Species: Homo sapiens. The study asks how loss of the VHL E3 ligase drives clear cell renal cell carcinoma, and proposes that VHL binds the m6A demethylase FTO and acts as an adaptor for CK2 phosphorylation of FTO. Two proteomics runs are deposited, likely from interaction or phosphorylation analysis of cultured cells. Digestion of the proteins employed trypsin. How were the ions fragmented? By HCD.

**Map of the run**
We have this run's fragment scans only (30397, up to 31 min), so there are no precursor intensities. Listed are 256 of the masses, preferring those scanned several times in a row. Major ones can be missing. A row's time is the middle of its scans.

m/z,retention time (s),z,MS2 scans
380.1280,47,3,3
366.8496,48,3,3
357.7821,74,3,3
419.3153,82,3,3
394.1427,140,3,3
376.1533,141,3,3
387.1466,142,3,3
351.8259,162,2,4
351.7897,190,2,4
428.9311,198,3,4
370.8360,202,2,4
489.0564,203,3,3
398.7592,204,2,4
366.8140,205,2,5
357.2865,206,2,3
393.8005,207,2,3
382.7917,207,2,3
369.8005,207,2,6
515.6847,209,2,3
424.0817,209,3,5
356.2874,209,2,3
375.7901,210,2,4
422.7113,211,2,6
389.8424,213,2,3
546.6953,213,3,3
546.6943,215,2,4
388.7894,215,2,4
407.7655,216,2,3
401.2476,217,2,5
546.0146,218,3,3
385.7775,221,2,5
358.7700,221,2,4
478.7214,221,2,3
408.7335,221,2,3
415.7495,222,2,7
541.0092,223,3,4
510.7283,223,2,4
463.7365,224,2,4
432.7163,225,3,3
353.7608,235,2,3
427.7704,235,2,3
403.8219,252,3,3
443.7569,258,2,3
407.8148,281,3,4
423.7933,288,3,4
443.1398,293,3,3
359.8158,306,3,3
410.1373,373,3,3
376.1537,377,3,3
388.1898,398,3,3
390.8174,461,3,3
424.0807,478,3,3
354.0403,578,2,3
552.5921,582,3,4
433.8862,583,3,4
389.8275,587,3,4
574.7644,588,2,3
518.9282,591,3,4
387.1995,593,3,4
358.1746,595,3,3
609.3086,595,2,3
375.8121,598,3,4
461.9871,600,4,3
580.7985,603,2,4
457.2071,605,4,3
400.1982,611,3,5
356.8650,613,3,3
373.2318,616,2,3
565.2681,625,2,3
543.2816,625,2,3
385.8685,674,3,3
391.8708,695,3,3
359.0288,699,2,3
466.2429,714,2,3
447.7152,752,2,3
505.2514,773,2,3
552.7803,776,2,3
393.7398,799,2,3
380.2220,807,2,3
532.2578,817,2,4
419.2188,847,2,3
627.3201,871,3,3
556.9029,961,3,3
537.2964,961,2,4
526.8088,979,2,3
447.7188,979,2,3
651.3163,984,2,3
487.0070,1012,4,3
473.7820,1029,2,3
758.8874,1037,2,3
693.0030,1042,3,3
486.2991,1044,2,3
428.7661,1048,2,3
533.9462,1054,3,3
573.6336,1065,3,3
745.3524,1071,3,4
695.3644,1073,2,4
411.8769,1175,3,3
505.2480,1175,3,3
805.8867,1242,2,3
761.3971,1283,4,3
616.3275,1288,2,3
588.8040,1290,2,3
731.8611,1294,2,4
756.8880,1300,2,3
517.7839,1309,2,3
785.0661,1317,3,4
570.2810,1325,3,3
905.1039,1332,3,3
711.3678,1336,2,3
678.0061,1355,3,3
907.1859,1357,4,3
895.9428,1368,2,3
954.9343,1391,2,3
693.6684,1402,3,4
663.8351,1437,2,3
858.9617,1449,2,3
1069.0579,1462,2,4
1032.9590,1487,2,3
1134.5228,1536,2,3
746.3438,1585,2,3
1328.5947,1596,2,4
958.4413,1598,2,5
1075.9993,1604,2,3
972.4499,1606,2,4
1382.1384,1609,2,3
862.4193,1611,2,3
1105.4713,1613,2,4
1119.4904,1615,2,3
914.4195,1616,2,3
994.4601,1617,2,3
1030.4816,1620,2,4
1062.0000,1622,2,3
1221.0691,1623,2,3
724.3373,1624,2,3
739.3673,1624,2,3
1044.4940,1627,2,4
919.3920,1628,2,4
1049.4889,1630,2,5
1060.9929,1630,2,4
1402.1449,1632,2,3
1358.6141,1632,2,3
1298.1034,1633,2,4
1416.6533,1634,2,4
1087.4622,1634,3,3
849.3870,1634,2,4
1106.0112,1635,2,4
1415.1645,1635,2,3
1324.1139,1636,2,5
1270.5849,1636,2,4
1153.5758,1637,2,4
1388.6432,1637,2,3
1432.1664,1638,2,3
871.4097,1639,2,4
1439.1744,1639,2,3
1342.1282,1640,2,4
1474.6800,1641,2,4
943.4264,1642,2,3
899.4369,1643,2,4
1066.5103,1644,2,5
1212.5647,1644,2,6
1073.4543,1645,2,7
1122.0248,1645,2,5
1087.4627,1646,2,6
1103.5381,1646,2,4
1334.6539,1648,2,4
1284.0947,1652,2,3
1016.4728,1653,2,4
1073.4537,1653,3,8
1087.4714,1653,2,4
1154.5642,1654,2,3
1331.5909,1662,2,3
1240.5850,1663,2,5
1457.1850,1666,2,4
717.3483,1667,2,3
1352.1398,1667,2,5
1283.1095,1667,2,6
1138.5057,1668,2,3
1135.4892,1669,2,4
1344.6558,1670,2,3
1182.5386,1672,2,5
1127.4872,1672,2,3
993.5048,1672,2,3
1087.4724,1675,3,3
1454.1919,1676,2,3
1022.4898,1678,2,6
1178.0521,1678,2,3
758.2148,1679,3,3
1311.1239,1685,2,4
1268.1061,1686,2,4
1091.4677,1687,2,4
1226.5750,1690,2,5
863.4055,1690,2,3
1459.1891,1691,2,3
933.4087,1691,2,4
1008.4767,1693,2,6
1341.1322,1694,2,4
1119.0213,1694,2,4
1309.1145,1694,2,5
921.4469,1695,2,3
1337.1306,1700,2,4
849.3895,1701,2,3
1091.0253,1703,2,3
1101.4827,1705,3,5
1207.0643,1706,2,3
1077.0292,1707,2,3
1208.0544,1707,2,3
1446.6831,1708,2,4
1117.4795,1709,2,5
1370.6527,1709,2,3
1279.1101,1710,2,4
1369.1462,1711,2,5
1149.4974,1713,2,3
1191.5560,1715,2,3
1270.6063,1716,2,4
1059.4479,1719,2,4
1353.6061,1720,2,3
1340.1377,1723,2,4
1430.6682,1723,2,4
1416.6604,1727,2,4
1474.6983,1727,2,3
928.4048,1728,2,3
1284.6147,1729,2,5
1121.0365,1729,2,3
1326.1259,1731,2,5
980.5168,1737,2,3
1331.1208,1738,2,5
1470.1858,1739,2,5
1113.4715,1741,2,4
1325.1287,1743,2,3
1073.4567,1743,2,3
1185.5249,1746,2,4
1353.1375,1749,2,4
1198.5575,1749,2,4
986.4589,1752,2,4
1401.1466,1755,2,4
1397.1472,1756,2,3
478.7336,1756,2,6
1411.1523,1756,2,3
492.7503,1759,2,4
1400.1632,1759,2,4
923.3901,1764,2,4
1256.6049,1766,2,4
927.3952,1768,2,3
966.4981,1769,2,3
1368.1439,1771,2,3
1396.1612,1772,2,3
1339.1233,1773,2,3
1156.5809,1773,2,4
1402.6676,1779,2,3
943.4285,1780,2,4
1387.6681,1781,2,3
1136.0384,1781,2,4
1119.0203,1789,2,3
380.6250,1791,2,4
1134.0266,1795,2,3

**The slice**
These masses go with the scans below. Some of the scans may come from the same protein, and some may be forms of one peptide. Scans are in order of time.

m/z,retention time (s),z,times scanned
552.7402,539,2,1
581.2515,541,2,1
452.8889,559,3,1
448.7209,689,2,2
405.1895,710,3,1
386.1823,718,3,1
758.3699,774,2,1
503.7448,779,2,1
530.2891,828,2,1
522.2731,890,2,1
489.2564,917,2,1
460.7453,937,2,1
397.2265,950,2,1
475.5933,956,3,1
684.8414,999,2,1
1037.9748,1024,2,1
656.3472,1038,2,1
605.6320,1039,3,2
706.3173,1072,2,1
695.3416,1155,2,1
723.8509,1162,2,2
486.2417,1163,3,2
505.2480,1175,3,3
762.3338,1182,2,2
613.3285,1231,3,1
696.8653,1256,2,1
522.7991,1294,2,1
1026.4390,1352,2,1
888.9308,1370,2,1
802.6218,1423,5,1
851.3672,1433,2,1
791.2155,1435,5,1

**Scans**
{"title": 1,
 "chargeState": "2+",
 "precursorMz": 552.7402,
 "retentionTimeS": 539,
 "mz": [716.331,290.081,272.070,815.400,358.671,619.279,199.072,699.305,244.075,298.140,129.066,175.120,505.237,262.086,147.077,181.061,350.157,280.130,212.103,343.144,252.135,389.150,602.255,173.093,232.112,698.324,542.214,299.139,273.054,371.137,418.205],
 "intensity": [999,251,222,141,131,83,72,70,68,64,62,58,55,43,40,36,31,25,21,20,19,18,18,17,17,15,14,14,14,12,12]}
Labelled peaks:
mz,ion
175.12,y1 +R
418.21,y3 +NE
505.24,y4 +S
619.28,y5 +N
716.33,y6 +P
358.67,y6^2
815.40,y7 +V
290.08,b2 +EC[Carbamidomethyl]
389.15,b3 +V
602.26,y5-NH3
698.32,y6-H2O
699.31,y6-NH3
350.16,y6-NH3^2
272.07,b2-H2O
371.14,b3-H2O
262.09,a2
212.10,PN internal
Top candidate: EC[Carbamidomethyl]VPNSNER
Confidence: high, 99%
Competing matches: none

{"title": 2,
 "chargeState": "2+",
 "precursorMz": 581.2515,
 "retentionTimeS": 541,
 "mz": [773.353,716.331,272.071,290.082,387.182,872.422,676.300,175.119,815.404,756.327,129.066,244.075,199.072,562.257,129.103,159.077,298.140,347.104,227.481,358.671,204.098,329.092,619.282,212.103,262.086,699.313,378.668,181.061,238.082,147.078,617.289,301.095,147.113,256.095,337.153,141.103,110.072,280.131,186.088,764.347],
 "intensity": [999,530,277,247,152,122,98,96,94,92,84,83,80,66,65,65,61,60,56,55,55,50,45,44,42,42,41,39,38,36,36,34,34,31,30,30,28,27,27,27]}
Relative to scan 1, this peptide measures about 57.02 Da heavier. Shared peaks include scan 1's b2 and y1. Shifted by that mass, divided by the ion's charge: that scan's y4 to 562.26, y5 to 676.30, y6 to 773.35, y6^2 to 387.18, y7 to 872.42.
Labelled peaks:
mz,ion
175.12,y1 +R
562.26,y4 +SNE[Carbamidomethyl]
676.30,y5 +N
773.35,y6 +P
387.18,y6^2
872.42,y7 +V
290.08,b2 +EC[Carbamidomethyl]
756.33,y6-NH3
378.67,y6-NH3^2
272.07,b2-H2O
262.09,a2
212.10,PN internal
Top candidate: EC[Carbamidomethyl]VPNSNE[Carbamidomethyl]R
Confidence: medium, 65%
Competing matches: none

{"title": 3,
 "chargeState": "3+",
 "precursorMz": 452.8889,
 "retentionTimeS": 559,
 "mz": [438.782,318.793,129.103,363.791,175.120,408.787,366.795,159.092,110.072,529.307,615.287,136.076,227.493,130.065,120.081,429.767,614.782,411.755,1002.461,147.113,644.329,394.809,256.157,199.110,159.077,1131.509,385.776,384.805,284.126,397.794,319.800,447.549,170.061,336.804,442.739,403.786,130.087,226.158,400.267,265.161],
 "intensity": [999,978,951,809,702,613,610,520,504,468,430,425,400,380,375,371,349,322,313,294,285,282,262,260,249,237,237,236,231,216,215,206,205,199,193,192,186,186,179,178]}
Labelled peaks:
mz,ion
147.11,y1 +K
400.27,y3 +RP
529.31,y4 +E
265.16,y4^2
644.33,y5 +D
1002.46,y7 +D[Carbamidomethyl]W
1131.51,y8 +E
614.78,y9^2 +P
226.16,b2 +KP
129.10,y1-H2O
130.09,y1-NH3
256.16,y4-H2O^2
159.09,immonium W
615.29,y9^2 iso1
Top candidate: KPED[Carbamidomethyl]WDERPK
Confidence: medium, 65%
Competing matches: KPEDWD[Carbamidomethyl]ERPK (very low, 5%)

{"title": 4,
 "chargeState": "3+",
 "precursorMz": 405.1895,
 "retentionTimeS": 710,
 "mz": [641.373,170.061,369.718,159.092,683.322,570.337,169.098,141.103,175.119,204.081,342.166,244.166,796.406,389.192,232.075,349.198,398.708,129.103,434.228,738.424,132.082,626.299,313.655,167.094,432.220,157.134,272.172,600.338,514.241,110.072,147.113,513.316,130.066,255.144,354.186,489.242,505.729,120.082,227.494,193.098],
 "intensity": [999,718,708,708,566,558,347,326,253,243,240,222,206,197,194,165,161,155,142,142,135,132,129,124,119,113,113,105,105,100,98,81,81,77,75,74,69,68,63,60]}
Labelled peaks:
mz,ion
175.12,y1 +R
432.22,y3 +QE
626.30,y4 +H[Carbamidomethyl]
313.66,y4^2
683.32,y5 +G
342.17,y5^2
796.41,y6 +I
398.71,y6^2
434.23,y7^2 +A
514.24,y8^2 +C[Carbamidomethyl]
505.73,y8-NH3^2
110.07,immonium H
159.09,immonium W
Top candidate: WC[Carbamidomethyl]AIGH[Carbamidomethyl]QER
Confidence: low, 45%
Competing matches: WC[Carbamidomethyl]AIGHQE[Carbamidomethyl]R (very low, 30%)

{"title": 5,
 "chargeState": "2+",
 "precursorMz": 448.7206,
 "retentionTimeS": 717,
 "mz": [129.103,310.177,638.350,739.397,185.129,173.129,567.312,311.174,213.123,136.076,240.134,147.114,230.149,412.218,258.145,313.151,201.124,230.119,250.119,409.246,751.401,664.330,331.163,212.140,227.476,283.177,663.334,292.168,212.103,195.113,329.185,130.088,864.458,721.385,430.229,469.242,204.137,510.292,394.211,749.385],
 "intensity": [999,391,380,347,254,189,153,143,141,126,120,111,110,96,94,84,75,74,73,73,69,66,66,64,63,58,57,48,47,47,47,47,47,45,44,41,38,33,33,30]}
Labelled peaks: no assignments
Top candidate: no peptide assigned

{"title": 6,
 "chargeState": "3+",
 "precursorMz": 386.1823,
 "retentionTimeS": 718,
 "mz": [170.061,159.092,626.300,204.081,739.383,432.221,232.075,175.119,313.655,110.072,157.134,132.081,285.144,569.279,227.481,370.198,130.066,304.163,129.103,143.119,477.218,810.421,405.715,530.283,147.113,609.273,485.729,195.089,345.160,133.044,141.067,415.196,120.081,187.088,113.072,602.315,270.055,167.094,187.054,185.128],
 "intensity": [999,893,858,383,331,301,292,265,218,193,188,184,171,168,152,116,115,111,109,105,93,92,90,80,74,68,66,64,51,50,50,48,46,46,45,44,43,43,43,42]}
Labelled peaks:
mz,ion
175.12,y1 +R
304.16,y2 +E
432.22,y3 +Q
569.28,y4 +H
285.14,y4^2
626.30,y5 +G
313.66,y5^2
739.38,y6 +I
370.20,y6^2
810.42,y7 +A
405.72,y7^2
485.73,y8^2 +C[Carbamidomethyl]
415.20,y3-NH3
609.27,y5-NH3
477.22,y8-NH3^2
157.13,AI-CO internal
167.09,GH-CO internal
185.13,AI internal
195.09,GH internal
204.08,C[Carbamidomethyl]A-CO internal
232.08,C[Carbamidomethyl]A internal
345.16,C[Carbamidomethyl]AI internal
110.07,immonium H
133.04,immonium C(cam)
159.09,immonium W
Top candidate: WC[Carbamidomethyl]AIGHQER
Confidence: high, 99%
Competing matches: none

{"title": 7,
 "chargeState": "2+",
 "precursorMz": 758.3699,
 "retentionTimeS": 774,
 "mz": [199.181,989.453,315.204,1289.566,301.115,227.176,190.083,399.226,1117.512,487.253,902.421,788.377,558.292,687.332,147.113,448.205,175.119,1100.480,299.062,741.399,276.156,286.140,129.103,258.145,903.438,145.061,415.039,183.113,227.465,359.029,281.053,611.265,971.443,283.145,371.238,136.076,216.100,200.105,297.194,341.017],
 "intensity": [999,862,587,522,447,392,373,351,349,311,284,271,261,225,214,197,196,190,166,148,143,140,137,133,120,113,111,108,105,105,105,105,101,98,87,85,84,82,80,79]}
Labelled peaks: no assignments
Top candidate: not identified

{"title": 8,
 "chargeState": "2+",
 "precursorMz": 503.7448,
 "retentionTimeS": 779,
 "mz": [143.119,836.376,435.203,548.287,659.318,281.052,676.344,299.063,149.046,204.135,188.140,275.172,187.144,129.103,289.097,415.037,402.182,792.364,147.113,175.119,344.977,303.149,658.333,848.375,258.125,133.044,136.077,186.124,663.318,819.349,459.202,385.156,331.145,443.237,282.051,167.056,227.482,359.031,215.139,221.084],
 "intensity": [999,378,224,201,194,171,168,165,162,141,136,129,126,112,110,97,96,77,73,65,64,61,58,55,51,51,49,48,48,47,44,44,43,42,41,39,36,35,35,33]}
Labelled peaks:
mz,ion
147.11,y1 +K
204.14,y2 +G
275.17,y3 +A
435.20,y4 +C[Carbamidomethyl]
548.29,y5 +L
676.34,y6 +Q
836.38,y7 +C[Carbamidomethyl]
331.15,b2 +[Carbamidomethyl]-LC[Carbamidomethyl]
459.20,b3 +Q
129.10,y1-H2O
186.12,y2-H2O
659.32,y6-NH3
819.35,y7-NH3
143.12,a1
303.15,a2
289.10,C[Carbamidomethyl]Q internal
402.18,C[Carbamidomethyl]QL internal
133.04,immonium C(cam)
Top candidate: [Carbamidomethyl]-LC[Carbamidomethyl]QLC[Carbamidomethyl]AGK
Confidence: fairly high, 85%
Competing matches: none

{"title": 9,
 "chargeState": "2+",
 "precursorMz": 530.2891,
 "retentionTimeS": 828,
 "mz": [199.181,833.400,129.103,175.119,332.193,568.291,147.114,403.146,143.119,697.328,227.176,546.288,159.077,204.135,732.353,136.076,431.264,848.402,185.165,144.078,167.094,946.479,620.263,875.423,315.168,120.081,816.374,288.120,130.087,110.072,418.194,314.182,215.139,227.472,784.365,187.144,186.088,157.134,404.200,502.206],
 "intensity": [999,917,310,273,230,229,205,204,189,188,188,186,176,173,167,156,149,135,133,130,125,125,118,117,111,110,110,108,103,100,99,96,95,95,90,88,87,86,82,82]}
Labelled peaks:
mz,ion
147.11,y1 +K
204.14,y2 +G
332.19,y3 +Q
431.26,y4 +V
546.29,y5 +D
732.35,y6 +E[Carbamidomethyl]
833.40,y7 +T
946.48,y8 +I
227.18,b2 +LI
129.10,y1-H2O
130.09,y1-NH3
314.18,y3-H2O
315.17,y3-NH3
816.37,y7-NH3
199.18,a2
186.09,QG internal
187.14,IT-CO internal
215.14,IT internal
288.12,TE[Carbamidomethyl] internal
403.15,TE[Carbamidomethyl]D internal
Top candidate: LITE[Carbamidomethyl]DVQGK
Confidence: medium, 70%
Competing matches: none

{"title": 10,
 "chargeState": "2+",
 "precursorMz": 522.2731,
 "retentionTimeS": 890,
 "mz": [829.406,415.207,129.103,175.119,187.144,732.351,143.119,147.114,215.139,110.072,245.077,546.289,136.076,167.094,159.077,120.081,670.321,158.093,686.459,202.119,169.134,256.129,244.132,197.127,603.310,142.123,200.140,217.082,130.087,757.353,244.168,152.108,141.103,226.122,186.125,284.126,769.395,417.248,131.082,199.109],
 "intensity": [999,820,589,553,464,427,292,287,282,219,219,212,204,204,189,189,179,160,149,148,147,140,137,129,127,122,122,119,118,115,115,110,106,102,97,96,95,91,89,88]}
Labelled peaks:
mz,ion
175.12,y1 +R
417.25,y3 +IE
546.29,y4 +E
732.35,y5 +E[Carbamidomethyl]
829.41,y6 +P
415.21,y6^2
215.14,b2 +LT
158.09,y1-NH3
197.13,b2-H2O
187.14,a2
199.11,TP internal
256.13,PE[Carbamidomethyl]-CO internal
284.13,PE[Carbamidomethyl] internal
Top candidate: LTPE[Carbamidomethyl]EIER
Confidence: medium, 75%
Competing matches: none

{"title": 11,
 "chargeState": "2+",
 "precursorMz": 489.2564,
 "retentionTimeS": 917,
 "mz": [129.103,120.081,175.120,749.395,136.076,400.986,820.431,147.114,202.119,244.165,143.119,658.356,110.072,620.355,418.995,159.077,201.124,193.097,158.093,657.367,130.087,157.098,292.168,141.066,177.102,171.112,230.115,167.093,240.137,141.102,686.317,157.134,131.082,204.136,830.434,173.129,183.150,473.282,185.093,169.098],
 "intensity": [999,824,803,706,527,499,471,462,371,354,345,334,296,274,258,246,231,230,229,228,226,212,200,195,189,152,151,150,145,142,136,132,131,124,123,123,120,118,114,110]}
Labelled peaks:
mz,ion
147.11,y1 +K
830.43,y9
129.10,y1-H2O
130.09,y1-NH3
201.12,y2-NH3
177.10,a2
120.08,immonium F
Top candidate: FGGALD[Carbamidomethyl]AAAK
Confidence: very low, 30%
Competing matches: none

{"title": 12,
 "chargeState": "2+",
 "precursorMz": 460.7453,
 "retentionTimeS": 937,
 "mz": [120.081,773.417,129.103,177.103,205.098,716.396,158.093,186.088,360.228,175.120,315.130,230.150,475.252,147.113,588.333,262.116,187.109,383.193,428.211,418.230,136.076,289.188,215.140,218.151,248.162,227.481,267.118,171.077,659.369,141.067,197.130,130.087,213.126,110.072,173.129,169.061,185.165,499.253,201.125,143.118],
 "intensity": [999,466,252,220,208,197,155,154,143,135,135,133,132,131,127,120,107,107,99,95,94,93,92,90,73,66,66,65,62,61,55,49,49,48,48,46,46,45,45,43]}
Labelled peaks:
mz,ion
147.11,y1 +K
218.15,y2 +A
289.19,y3 +A
360.23,y4 +A
475.25,y5 +D
588.33,y6 +L
659.37,y7 +A
716.40,y8 +G
773.42,y9 +G
205.10,b2 +FG
262.12,b3 +G
129.10,y1-H2O
130.09,y1-NH3
201.13,y2-NH3
177.10,a2
186.09,GGA internal
120.08,immonium F
Top candidate: FGGALDAAAK
Confidence: high, 99%
Competing matches: none

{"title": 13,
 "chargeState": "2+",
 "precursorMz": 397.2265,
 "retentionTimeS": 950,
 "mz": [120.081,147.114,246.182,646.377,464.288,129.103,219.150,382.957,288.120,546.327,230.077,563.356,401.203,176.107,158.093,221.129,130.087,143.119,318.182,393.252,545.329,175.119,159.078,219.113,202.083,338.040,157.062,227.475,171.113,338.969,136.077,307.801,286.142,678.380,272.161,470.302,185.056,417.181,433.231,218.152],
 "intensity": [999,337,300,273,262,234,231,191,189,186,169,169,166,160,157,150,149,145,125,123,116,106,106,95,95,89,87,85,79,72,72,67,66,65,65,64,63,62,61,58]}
Labelled peaks:
mz,ion
147.11,y1 +K
246.18,y2 +V
393.25,y3 +F
464.29,y4 +A
401.20,b4
129.10,y1-H2O
130.09,y1-NH3
288.12,SEA internal
318.18,AFV internal
120.08,immonium F
Top candidate: ISEAFVK
Confidence: fairly high, 90%
Competing matches: none

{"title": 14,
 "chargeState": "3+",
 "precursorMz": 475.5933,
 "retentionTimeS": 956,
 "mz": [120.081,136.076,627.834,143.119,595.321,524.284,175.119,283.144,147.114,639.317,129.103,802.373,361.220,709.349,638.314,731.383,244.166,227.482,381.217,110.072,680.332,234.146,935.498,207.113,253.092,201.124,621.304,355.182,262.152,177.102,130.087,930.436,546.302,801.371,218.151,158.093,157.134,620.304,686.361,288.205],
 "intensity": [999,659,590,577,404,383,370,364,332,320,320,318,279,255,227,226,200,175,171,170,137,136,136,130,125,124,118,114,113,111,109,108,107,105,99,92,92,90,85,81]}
Labelled peaks:
mz,ion
175.12,y1 +R
262.15,y2 +S
361.22,y3 +V
524.28,y4 +Y
595.32,y5 +A
935.50,y9
546.30,y10^2 +R
627.83,y11^2 +Y
731.38,b6
158.09,y1-NH3
143.12,a1
136.08,immonium Y
Top candidate: [Carbamidomethyl]-LYRPGSVAYVSR
Confidence: fairly high, 85%
Competing matches: none

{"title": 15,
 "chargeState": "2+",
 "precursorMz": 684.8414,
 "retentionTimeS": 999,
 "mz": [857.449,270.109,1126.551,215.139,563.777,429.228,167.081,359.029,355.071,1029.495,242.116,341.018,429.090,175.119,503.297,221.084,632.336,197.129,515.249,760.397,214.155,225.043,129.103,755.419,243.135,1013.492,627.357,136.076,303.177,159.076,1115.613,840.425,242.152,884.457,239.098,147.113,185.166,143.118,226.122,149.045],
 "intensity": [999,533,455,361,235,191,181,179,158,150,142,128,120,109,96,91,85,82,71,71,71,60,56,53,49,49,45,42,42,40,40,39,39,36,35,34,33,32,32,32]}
Labelled peaks:
mz,ion
175.12,y1 +R
303.18,y2 +Q
503.30,y4 +SI
632.34,y5 +E
760.40,y6 +Q
857.45,y7 +P
429.23,y7^2
1029.50,y8 +D[Carbamidomethyl]
515.25,y8^2
1126.55,y9 +P
563.78,y9^2
243.14,b2 +EL
840.43,y7-NH3
215.14,a2
214.16,IQ-CO internal
242.15,IQ internal
270.11,PD[Carbamidomethyl] internal
Top candidate: ELPD[Carbamidomethyl]PQESIQR
Confidence: fairly high, 90%
Competing matches: none

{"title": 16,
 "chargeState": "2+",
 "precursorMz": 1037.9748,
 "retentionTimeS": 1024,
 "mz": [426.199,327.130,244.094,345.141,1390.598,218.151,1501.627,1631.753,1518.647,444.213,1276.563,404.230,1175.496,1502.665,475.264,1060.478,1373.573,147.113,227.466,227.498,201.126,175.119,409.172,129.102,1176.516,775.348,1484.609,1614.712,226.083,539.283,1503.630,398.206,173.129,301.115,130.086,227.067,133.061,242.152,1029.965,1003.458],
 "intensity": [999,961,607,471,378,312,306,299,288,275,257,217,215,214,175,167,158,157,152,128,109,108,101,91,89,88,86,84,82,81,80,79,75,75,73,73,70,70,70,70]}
Labelled peaks:
mz,ion
147.11,y1 +K
218.15,y2 +A
404.23,y3 +W
475.26,y4 +A
1003.46,y8
1060.48,y9 +G
1175.50,y10 +D
1276.56,y11 +T
1390.60,y12 +N
1518.65,y13 +Q
1631.75,y14 +I
244.09,b2 +DQ
345.14,b3 +T
444.21,b4 +V
129.10,y1-H2O
130.09,y1-NH3
201.13,y2-NH3
1373.57,y12-NH3
1501.63,y13-NH3
1614.71,y14-NH3
226.08,b2-H2O
227.07,b2-NH3
327.13,b3-H2O
426.20,b4-H2O
539.28,b5-H2O
242.15,IQ internal
301.12,NE[Carbamidomethyl] internal
Top candidate: DQTVIQNTDGNNNE[Carbamidomethyl]AWAK
Confidence: medium, 65%
Competing matches: DQTVIQNTD[Carbamidomethyl]GNNNEAWAK (very low, 5%)

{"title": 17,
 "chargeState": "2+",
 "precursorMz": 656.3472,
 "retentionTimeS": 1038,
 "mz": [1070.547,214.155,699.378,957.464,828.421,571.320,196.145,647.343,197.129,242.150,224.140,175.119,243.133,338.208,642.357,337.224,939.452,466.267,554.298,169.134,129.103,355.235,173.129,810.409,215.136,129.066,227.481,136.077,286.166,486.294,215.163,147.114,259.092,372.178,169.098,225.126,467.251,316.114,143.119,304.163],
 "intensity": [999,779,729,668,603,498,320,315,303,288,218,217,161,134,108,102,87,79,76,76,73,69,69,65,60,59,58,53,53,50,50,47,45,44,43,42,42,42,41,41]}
Labelled peaks:
mz,ion
147.11,y1 +K
828.42,y7
957.46,y8 +E
1070.55,y9 +L
242.15,b2 +QL
355.24,b3 +L
129.10,y1-H2O
810.41,y7-H2O
939.45,y8-H2O
224.14,b2-H2O
225.13,b2-NH3
337.22,b3-H2O
338.21,b3-NH3
466.27,b4-H2O
467.25,b4-NH3
214.16,a2
647.34,parent-H2O^2
243.13,LE internal
Top candidate: QLLEQPQAE[Carbamidomethyl]AK
Confidence: very low, 35%
Competing matches: none

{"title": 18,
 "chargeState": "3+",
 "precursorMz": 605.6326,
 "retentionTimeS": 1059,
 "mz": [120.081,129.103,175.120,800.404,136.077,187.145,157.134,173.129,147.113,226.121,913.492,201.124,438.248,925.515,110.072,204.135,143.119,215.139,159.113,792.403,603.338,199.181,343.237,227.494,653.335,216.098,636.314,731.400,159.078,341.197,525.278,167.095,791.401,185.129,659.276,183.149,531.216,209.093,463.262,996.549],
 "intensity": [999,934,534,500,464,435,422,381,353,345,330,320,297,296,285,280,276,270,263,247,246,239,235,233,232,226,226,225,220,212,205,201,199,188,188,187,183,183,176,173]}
Labelled peaks:
mz,ion
147.11,y1 +K
204.14,y2 +G
341.20,y3 +H
438.25,y4 +P
525.28,y5 +S
653.34,y6 +Q
800.40,y7 +F
913.49,y8 +L
129.10,y1-H2O
636.31,y6-NH3
226.12,b2-H2O
659.28,PD[Carbamidomethyl]NFQ internal
110.07,immonium H
120.08,immonium F
Top candidate: DKPD[Carbamidomethyl]NFQLFQSPHGK
Confidence: very low, 30%
Competing matches: D[Carbamidomethyl]KPDNFQLFQSPHGK (very low, 25%); [Carbamidomethyl]-DKPDNFQLFQSPHGK (very low, 15%)

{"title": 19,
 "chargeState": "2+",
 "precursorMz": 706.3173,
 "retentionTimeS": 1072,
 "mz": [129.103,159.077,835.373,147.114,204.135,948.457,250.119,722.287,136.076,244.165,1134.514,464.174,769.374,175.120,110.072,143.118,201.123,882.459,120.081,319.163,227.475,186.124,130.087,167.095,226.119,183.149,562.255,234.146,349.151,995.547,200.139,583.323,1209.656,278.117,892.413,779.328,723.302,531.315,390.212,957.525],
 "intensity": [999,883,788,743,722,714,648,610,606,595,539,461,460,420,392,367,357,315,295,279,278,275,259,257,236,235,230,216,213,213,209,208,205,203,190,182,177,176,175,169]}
Labelled peaks:
mz,ion
175.12,y1 +R
390.21,y3 +NT
562.26,y5 +GD
722.29,y6 +C[Carbamidomethyl]
835.37,y7 +L
948.46,y8 +L
1134.51,y9 +E[Carbamidomethyl]
278.12,b2 +NY
464.17,b3 +E[Carbamidomethyl]
250.12,a2
136.08,immonium Y
Top candidate: NYE[Carbamidomethyl]LLC[Carbamidomethyl]GDNTR
Confidence: fairly high, 90%
Competing matches: none

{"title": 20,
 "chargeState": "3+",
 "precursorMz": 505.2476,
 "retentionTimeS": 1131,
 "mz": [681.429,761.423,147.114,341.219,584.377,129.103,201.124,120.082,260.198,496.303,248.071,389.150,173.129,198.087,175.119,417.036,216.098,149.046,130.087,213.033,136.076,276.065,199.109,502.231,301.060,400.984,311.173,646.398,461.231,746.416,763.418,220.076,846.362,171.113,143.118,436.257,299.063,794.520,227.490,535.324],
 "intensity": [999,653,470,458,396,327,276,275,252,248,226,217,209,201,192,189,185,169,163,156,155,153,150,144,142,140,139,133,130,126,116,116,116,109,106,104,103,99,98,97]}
Labelled peaks:
mz,ion
147.11,y1 +K
846.36,y6
199.11,b2 +TP
129.10,y1-H2O
130.09,y1-NH3
171.11,a2
120.08,immonium F
Top candidate: TPELNLD[Carbamidomethyl]QFHDK
Confidence: very low, 15%
Competing matches: TPELNLDQFH[Carbamidomethyl]DK (very low, 15%); TPELNLDQFHD[Carbamidomethyl]K (very low, 10%)

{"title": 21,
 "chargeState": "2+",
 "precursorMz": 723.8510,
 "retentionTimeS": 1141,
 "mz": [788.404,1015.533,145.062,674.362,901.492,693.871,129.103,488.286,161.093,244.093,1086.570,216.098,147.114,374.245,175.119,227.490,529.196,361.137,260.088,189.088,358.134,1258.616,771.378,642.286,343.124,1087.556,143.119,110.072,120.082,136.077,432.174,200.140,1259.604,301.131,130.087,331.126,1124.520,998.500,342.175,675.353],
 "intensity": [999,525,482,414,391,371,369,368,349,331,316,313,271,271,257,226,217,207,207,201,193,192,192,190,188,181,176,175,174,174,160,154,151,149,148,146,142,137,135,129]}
Labelled peaks:
mz,ion
147.11,y1 +K
374.25,y3 +NL
488.29,y4 +N
674.36,y5 +W
788.40,y6 +N
901.49,y7 +I
1015.53,y8 +N
1086.57,y9 +A
1258.62,y10 +D[Carbamidomethyl]
189.09,b2 +TS
361.14,b3 +D[Carbamidomethyl]
432.17,b4 +A
129.10,y1-H2O
130.09,y1-NH3
771.38,y6-NH3
998.50,y8-NH3
343.12,b3-H2O
529.20,b5-NH3
161.09,a2
216.10,D[Carbamidomethyl]A-CO internal
244.09,D[Carbamidomethyl]A internal
260.09,SD[Carbamidomethyl] internal
301.13,NW internal
331.13,SD[Carbamidomethyl]A internal
342.18,NIN internal
Top candidate: TSD[Carbamidomethyl]ANINWNNLK
Confidence: fairly high, 90%
Competing matches: none

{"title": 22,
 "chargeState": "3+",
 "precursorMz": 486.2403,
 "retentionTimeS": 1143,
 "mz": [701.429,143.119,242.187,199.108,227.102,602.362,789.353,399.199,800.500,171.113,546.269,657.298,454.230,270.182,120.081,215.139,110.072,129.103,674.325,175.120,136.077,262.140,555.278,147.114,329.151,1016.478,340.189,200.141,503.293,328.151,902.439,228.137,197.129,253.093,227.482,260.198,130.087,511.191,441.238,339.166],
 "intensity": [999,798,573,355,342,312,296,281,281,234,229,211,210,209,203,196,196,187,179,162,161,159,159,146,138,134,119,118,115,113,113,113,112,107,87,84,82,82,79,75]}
Labelled peaks:
mz,ion
147.11,y1 +K
262.14,y2 +D
399.20,y3 +H
546.27,y4 +F
674.33,y5 +Q
789.35,y6 +D
902.44,y7 +L
1016.48,y8 +N
199.11,b2 +TP
328.15,b3 +E
441.24,b4 +L
555.28,b5 +N
129.10,y1-H2O
130.09,y1-NH3
657.30,y5-NH3
329.15,y5-NH3^2
171.11,a2
340.19,PEL internal
454.23,PELN internal
110.07,immonium H
120.08,immonium F
Top candidate: TPELNLDQFHDK
Confidence: high, 99%
Competing matches: none

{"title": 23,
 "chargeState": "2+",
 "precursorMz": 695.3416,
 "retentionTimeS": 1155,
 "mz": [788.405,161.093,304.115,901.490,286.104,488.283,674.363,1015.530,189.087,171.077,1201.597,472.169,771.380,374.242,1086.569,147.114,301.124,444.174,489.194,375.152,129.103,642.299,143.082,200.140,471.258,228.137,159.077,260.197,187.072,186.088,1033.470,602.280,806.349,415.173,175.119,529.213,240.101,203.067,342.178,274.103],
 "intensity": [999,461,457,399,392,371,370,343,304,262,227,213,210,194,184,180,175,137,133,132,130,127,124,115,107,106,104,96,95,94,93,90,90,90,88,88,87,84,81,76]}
Against scan 21, the neutral mass is about 57.02 Da lighter. The peaks in common include that scan's y1, y3, y4, y5, y6, y7, y8 and y9. Shifted by that mass: that scan's b3 to 304.12, b4 to 375.15, y10 to 1201.60.
Labelled peaks:
mz,ion
147.11,y1 +K
260.20,y2 +L
374.24,y3 +N
488.28,y4 +N
674.36,y5 +W
788.41,y6 +N
901.49,y7 +I
1015.53,y8 +N
1086.57,y9 +A
1201.60,y10 +D
189.09,b2 +TS
304.12,b3 +D
375.15,b4 +A
489.19,b5 +N
602.28,b6 +I
129.10,y1-H2O
471.26,y4-NH3
771.38,y6-NH3
171.08,b2-H2O
286.10,b3-H2O
472.17,b5-NH3
161.09,a2
159.08,DA-CO internal
186.09,AN internal
187.07,DA internal
200.14,NI-CO internal
203.07,SD internal
228.14,NI internal
274.10,SDA internal
342.18,NIN internal
415.17,NWN internal
529.21,NWNN internal
Top candidate: TSDANINWNNLK
Confidence: high, 99%
Competing matches: none

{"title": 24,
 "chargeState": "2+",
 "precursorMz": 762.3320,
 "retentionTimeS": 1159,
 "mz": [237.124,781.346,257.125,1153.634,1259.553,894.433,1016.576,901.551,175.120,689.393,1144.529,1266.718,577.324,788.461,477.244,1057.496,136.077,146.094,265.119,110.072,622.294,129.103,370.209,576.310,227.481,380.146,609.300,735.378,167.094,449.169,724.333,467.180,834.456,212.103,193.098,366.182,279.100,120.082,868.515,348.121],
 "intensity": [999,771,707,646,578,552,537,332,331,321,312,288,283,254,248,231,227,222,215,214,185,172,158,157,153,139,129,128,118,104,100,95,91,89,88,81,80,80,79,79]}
Labelled peaks:
mz,ion
175.12,y1 +R
609.30,y4 +D[Carbamidomethyl]YV
724.33,y5 +D
781.35,y6 +G
894.43,y7 +L
1057.50,y8 +Y
1144.53,y9 +S
1259.55,y10 +D
265.12,b2 +TY
380.15,b3 +D
467.18,b4 +S
449.17,b4-H2O
237.12,a2
279.10,YD internal
136.08,immonium Y
Top candidate: TYDSYLGDD[Carbamidomethyl]YVR
Confidence: medium, 70%
Competing matches: none

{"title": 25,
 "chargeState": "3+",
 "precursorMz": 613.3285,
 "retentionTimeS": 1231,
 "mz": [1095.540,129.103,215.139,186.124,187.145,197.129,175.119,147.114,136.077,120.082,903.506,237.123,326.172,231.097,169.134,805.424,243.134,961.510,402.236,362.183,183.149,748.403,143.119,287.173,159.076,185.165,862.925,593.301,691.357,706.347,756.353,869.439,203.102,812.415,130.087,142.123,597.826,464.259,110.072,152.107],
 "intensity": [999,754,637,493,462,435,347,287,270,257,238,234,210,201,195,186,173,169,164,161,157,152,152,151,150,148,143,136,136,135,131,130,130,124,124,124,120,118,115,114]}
Labelled peaks: no assignments
Top candidate: unidentified

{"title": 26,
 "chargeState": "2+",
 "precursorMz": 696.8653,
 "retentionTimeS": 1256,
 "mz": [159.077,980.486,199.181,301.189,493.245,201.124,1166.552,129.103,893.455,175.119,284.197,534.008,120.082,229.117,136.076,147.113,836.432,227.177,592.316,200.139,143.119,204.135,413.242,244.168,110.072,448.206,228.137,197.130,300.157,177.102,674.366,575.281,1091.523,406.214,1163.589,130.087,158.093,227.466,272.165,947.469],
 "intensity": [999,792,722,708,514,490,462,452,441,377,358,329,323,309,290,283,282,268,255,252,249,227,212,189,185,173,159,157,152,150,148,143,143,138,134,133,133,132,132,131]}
Labelled peaks:
mz,ion
147.11,y1 +K
406.21,y3 +C[Carbamidomethyl]V
493.25,y4 +S
592.32,y5 +V
836.43,y7 +PF
893.46,y8 +G
980.49,y9 +S
284.20,b2 +[Carbamidomethyl]-IL
413.24,b3 +E
129.10,y1-H2O
130.09,y1-NH3
575.28,y5-NH3
1091.52,y10-H2O
143.12,a1
120.08,immonium F
Top candidate: [Carbamidomethyl]-ILESGPFVSC[Carbamidomethyl]VK
Confidence: low, 45%
Competing matches: ILE[Carbamidomethyl]SGPFVSC[Carbamidomethyl]VK (low, 45%)

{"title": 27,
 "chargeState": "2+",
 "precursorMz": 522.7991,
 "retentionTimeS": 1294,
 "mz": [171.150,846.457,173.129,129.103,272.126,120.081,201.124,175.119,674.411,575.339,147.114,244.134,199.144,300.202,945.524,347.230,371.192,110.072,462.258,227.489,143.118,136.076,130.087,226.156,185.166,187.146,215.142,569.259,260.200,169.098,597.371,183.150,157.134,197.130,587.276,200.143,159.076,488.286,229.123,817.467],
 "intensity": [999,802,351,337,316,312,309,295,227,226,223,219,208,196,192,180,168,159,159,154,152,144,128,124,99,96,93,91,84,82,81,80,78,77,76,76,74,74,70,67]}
Labelled peaks:
mz,ion
147.11,y1 +K
260.20,y2 +I
347.23,y3 +S
462.26,y4 +D
575.34,y5 +L
674.41,y6 +V
846.46,y7 +D[Carbamidomethyl]
945.52,y8 +V
199.14,b2 +VV
371.19,b3 +D[Carbamidomethyl]
129.10,y1-H2O
130.09,y1-NH3
171.15,a2
173.13,SI-CO internal
201.12,SI internal
272.13,VD[Carbamidomethyl] internal
Top candidate: VVD[Carbamidomethyl]VLDSIK
Confidence: fairly high, 90%
Competing matches: none

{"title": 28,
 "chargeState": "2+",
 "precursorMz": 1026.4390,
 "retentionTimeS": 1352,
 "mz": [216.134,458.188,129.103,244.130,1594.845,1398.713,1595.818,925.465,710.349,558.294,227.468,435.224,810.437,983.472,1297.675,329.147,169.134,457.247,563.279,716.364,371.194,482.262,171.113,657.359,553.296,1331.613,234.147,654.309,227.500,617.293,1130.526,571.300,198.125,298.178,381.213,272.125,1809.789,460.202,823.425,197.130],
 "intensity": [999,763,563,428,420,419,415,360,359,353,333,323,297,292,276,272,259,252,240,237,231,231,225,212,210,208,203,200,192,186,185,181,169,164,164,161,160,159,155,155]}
Labelled peaks:
mz,ion
234.15,y2 +SK
435.22,y4 +SN
563.28,y5 +Q
710.35,y6 +F
823.43,y7 +L
983.47,y8 +C[Carbamidomethyl]
1130.53,y9 +F
1331.61,y11 +SN
244.13,b2 +[Carbamidomethyl]-SV
460.20,b4 +TD
129.10,y1-H2O
216.13,a2
Top candidate: [Carbamidomethyl]-SVTDC[Carbamidomethyl]TSNFC[Carbamidomethyl]LFQSNSK
Confidence: medium, 65%
Competing matches: none

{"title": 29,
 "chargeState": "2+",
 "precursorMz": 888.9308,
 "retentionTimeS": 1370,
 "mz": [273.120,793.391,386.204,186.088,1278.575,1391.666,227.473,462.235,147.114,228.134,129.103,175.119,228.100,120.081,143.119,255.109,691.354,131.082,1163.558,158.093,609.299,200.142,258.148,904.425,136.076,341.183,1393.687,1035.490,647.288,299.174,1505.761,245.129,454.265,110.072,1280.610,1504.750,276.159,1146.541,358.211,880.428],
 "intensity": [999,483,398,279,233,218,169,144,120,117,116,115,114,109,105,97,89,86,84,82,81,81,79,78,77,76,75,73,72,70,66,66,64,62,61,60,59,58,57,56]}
Labelled peaks: no assignments
Top candidate: no reliable match

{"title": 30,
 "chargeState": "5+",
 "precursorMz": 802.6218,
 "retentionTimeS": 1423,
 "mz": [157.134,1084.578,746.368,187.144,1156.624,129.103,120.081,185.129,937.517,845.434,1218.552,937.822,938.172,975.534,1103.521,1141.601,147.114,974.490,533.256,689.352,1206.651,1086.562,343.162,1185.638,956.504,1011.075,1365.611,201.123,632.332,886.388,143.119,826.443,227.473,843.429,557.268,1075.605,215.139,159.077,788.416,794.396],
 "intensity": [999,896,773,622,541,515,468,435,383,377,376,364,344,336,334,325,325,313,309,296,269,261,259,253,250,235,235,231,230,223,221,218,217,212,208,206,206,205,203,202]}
Labelled peaks: no assignments
Top candidate: unknown

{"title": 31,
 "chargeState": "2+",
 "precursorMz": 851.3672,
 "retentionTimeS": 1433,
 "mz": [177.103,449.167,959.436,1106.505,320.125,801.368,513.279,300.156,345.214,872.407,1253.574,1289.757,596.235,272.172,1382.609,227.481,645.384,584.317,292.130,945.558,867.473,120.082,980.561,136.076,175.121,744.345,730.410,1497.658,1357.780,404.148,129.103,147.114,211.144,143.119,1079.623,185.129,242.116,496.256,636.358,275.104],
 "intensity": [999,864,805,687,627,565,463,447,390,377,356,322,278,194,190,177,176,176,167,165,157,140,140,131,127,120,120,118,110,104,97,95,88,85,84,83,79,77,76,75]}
Labelled peaks:
mz,ion
175.12,y1 +R
272.17,y2 +P
513.28,y5 +PGS
584.32,y6 +A
744.35,y7 +C[Carbamidomethyl]
801.37,y8 +G
872.41,y9 +A
959.44,y10 +S
1106.51,y11 +F
1253.57,y12 +F
1382.61,y13 +E
1497.66,y14 +D
320.13,b2 +[Carbamidomethyl]-FD
449.17,b3 +E
596.24,b4 +F
496.26,y5-NH3
177.10,a1
292.13,a2
242.12,PGS internal
120.08,immonium F
Top candidate: [Carbamidomethyl]-FDEFFSAGC[Carbamidomethyl]APGSPR
Confidence: medium, 75%
Competing matches: FD[Carbamidomethyl]EFFSAGC[Carbamidomethyl]APGSPR (very low, 15%)

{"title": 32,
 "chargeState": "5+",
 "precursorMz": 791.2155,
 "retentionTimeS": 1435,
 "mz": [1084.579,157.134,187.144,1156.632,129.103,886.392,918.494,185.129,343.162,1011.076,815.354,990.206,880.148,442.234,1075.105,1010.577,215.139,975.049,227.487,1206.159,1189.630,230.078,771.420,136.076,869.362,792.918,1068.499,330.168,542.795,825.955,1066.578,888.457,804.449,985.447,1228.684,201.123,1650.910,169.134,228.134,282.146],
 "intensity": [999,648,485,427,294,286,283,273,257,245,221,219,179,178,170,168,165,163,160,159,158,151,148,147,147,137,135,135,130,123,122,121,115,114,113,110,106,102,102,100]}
Labelled peaks:
mz,ion
442.23,y4
888.46,y8
1084.58,y10 +PV
542.80,y10^2
1650.91,y15
825.96,y15^2
975.05,y18^2 +GLK
1010.58,y19^2 +A
1075.11,y20^2 +E
1156.63,y21^2 +Y
771.42,y21^3
1206.16,y22^2 +V
804.45,y22^3
880.15,y25^3 +GGL
918.49,y26^3 +D
1189.63,y34^3
185.13,b2 +AI
815.35,b8
886.39,b9 +A
985.45,b10 +V
129.10,y1-H2O
1066.58,y10-H2O
869.36,b9-NH3
1068.50,b11-H2O
157.13,a2
187.14,TL-CO internal
201.12,IS internal
215.14,TL internal
228.13,NL internal
230.08,DGG internal
330.17,TLD internal
343.16,LDGG internal
136.08,immonium Y
1011.08,y19^2 iso1
Top candidate: AISNNEADAVTLDGGLVYEAGLKPNNLKPVVAEFHGTK
Confidence: fairly high, 90%
Competing matches: none

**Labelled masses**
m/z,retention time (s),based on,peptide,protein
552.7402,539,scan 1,EC[Carbamidomethyl]VPNSNER,"TF of Bos taurus, a contaminant"
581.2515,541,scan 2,EC[Carbamidomethyl]VPNSNE[Carbamidomethyl]R (uncertain),"TF of Bos taurus, a contaminant, if the peptide is right"
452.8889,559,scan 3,KPED[Carbamidomethyl]WDERPK (uncertain),"CANX, if the peptide is right"
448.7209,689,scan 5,not assigned,-
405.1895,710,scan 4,WC[Carbamidomethyl]AIGH[Carbamidomethyl]QER (only a guess),"TF of Bos taurus, a contaminant, if the peptide is right"
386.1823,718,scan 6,WC[Carbamidomethyl]AIGHQER,"TF of Bos taurus, a contaminant"
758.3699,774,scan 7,not assigned,-
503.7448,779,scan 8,[Carbamidomethyl]-LC[Carbamidomethyl]QLC[Carbamidomethyl]AGK,"TF of Bos taurus, a contaminant"
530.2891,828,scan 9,LITE[Carbamidomethyl]DVQGK (uncertain),"RPS3A, if the peptide is right"
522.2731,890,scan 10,LTPE[Carbamidomethyl]EIER (uncertain),"HSPA5 (or a close relative), if the peptide is right"
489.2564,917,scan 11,FGGALD[Carbamidomethyl]AAAK (only a guess),"ACLY, if the peptide is right"
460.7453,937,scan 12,FGGALDAAAK,ACLY
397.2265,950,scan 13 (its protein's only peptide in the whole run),ISEAFVK,DTX3L (rests on one peptide)
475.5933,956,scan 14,[Carbamidomethyl]-LYRPGSVAYVSR,ACLY
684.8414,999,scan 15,ELPD[Carbamidomethyl]PQESIQR,"TF of Bos taurus, a contaminant"
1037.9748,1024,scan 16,DQTVIQNTDGNNNE[Carbamidomethyl]AWAK (uncertain),"TF of Bos taurus, a contaminant, if the peptide is right"
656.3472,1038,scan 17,QLLEQPQAE[Carbamidomethyl]AK (only a guess),"DMD, if the peptide is right"
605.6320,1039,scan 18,DKPD[Carbamidomethyl]NFQLFQSPHGK (only a guess),"TF of Bos taurus, a contaminant, if the peptide is right"
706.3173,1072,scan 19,NYE[Carbamidomethyl]LLC[Carbamidomethyl]GDNTR,"TF of Bos taurus, a contaminant"
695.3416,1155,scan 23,TSDANINWNNLK,"TF of Bos taurus, a contaminant"
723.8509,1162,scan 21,TSD[Carbamidomethyl]ANINWNNLK,"TF of Bos taurus, a contaminant"
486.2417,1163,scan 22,TPELNLDQFHDK,CANX
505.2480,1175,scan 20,TPELNLD[Carbamidomethyl]QFHDK (only a guess),"CANX, if the peptide is right"
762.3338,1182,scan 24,TYDSYLGDD[Carbamidomethyl]YVR (uncertain),"TF of Bos taurus, a contaminant, if the peptide is right"
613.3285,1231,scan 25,not assigned,-
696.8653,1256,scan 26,[Carbamidomethyl]-ILESGPFVSC[Carbamidomethyl]VK (site uncertain),"TF of Bos taurus, a contaminant"
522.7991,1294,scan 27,VVD[Carbamidomethyl]VLDSIK,CA2
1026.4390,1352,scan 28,[Carbamidomethyl]-SVTDC[Carbamidomethyl]TSNFC[Carbamidomethyl]LFQSNSK (uncertain),"TF of Bos taurus, a contaminant, if the peptide is right"
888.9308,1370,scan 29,not assigned,-
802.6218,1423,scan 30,not assigned,-
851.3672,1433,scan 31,[Carbamidomethyl]-FDEFFSAGC[Carbamidomethyl]APGSPR (site uncertain),"TF of Bos taurus, a contaminant"
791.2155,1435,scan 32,AISNNEADAVTLDGGLVYEAGLKPNNLKPVVAEFHGTK,"TF of Bos taurus, a contaminant"

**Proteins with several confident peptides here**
- Scans 1, 6, 8, 15, 19, 21, 23, 26, 31 and 32: 9 peptides of Serotransferrin (TF, Q29443, Bos taurus), a common contaminant. These scans cover residues 48-59, 69-106, 156-166, 188-195, 245-255, 366-374, 457-468, 499-513 and 531-539 of its 704 residues. Scans 2, 4, 16, 18, 24 and 28 may belong here too.
- Scans 12 and 14: 2 peptides of ATP-citrate synthase (ACLY, P53396). These scans cover residues 651-662 and 935-944 of its 1101 residues. Scan 11 may belong here too.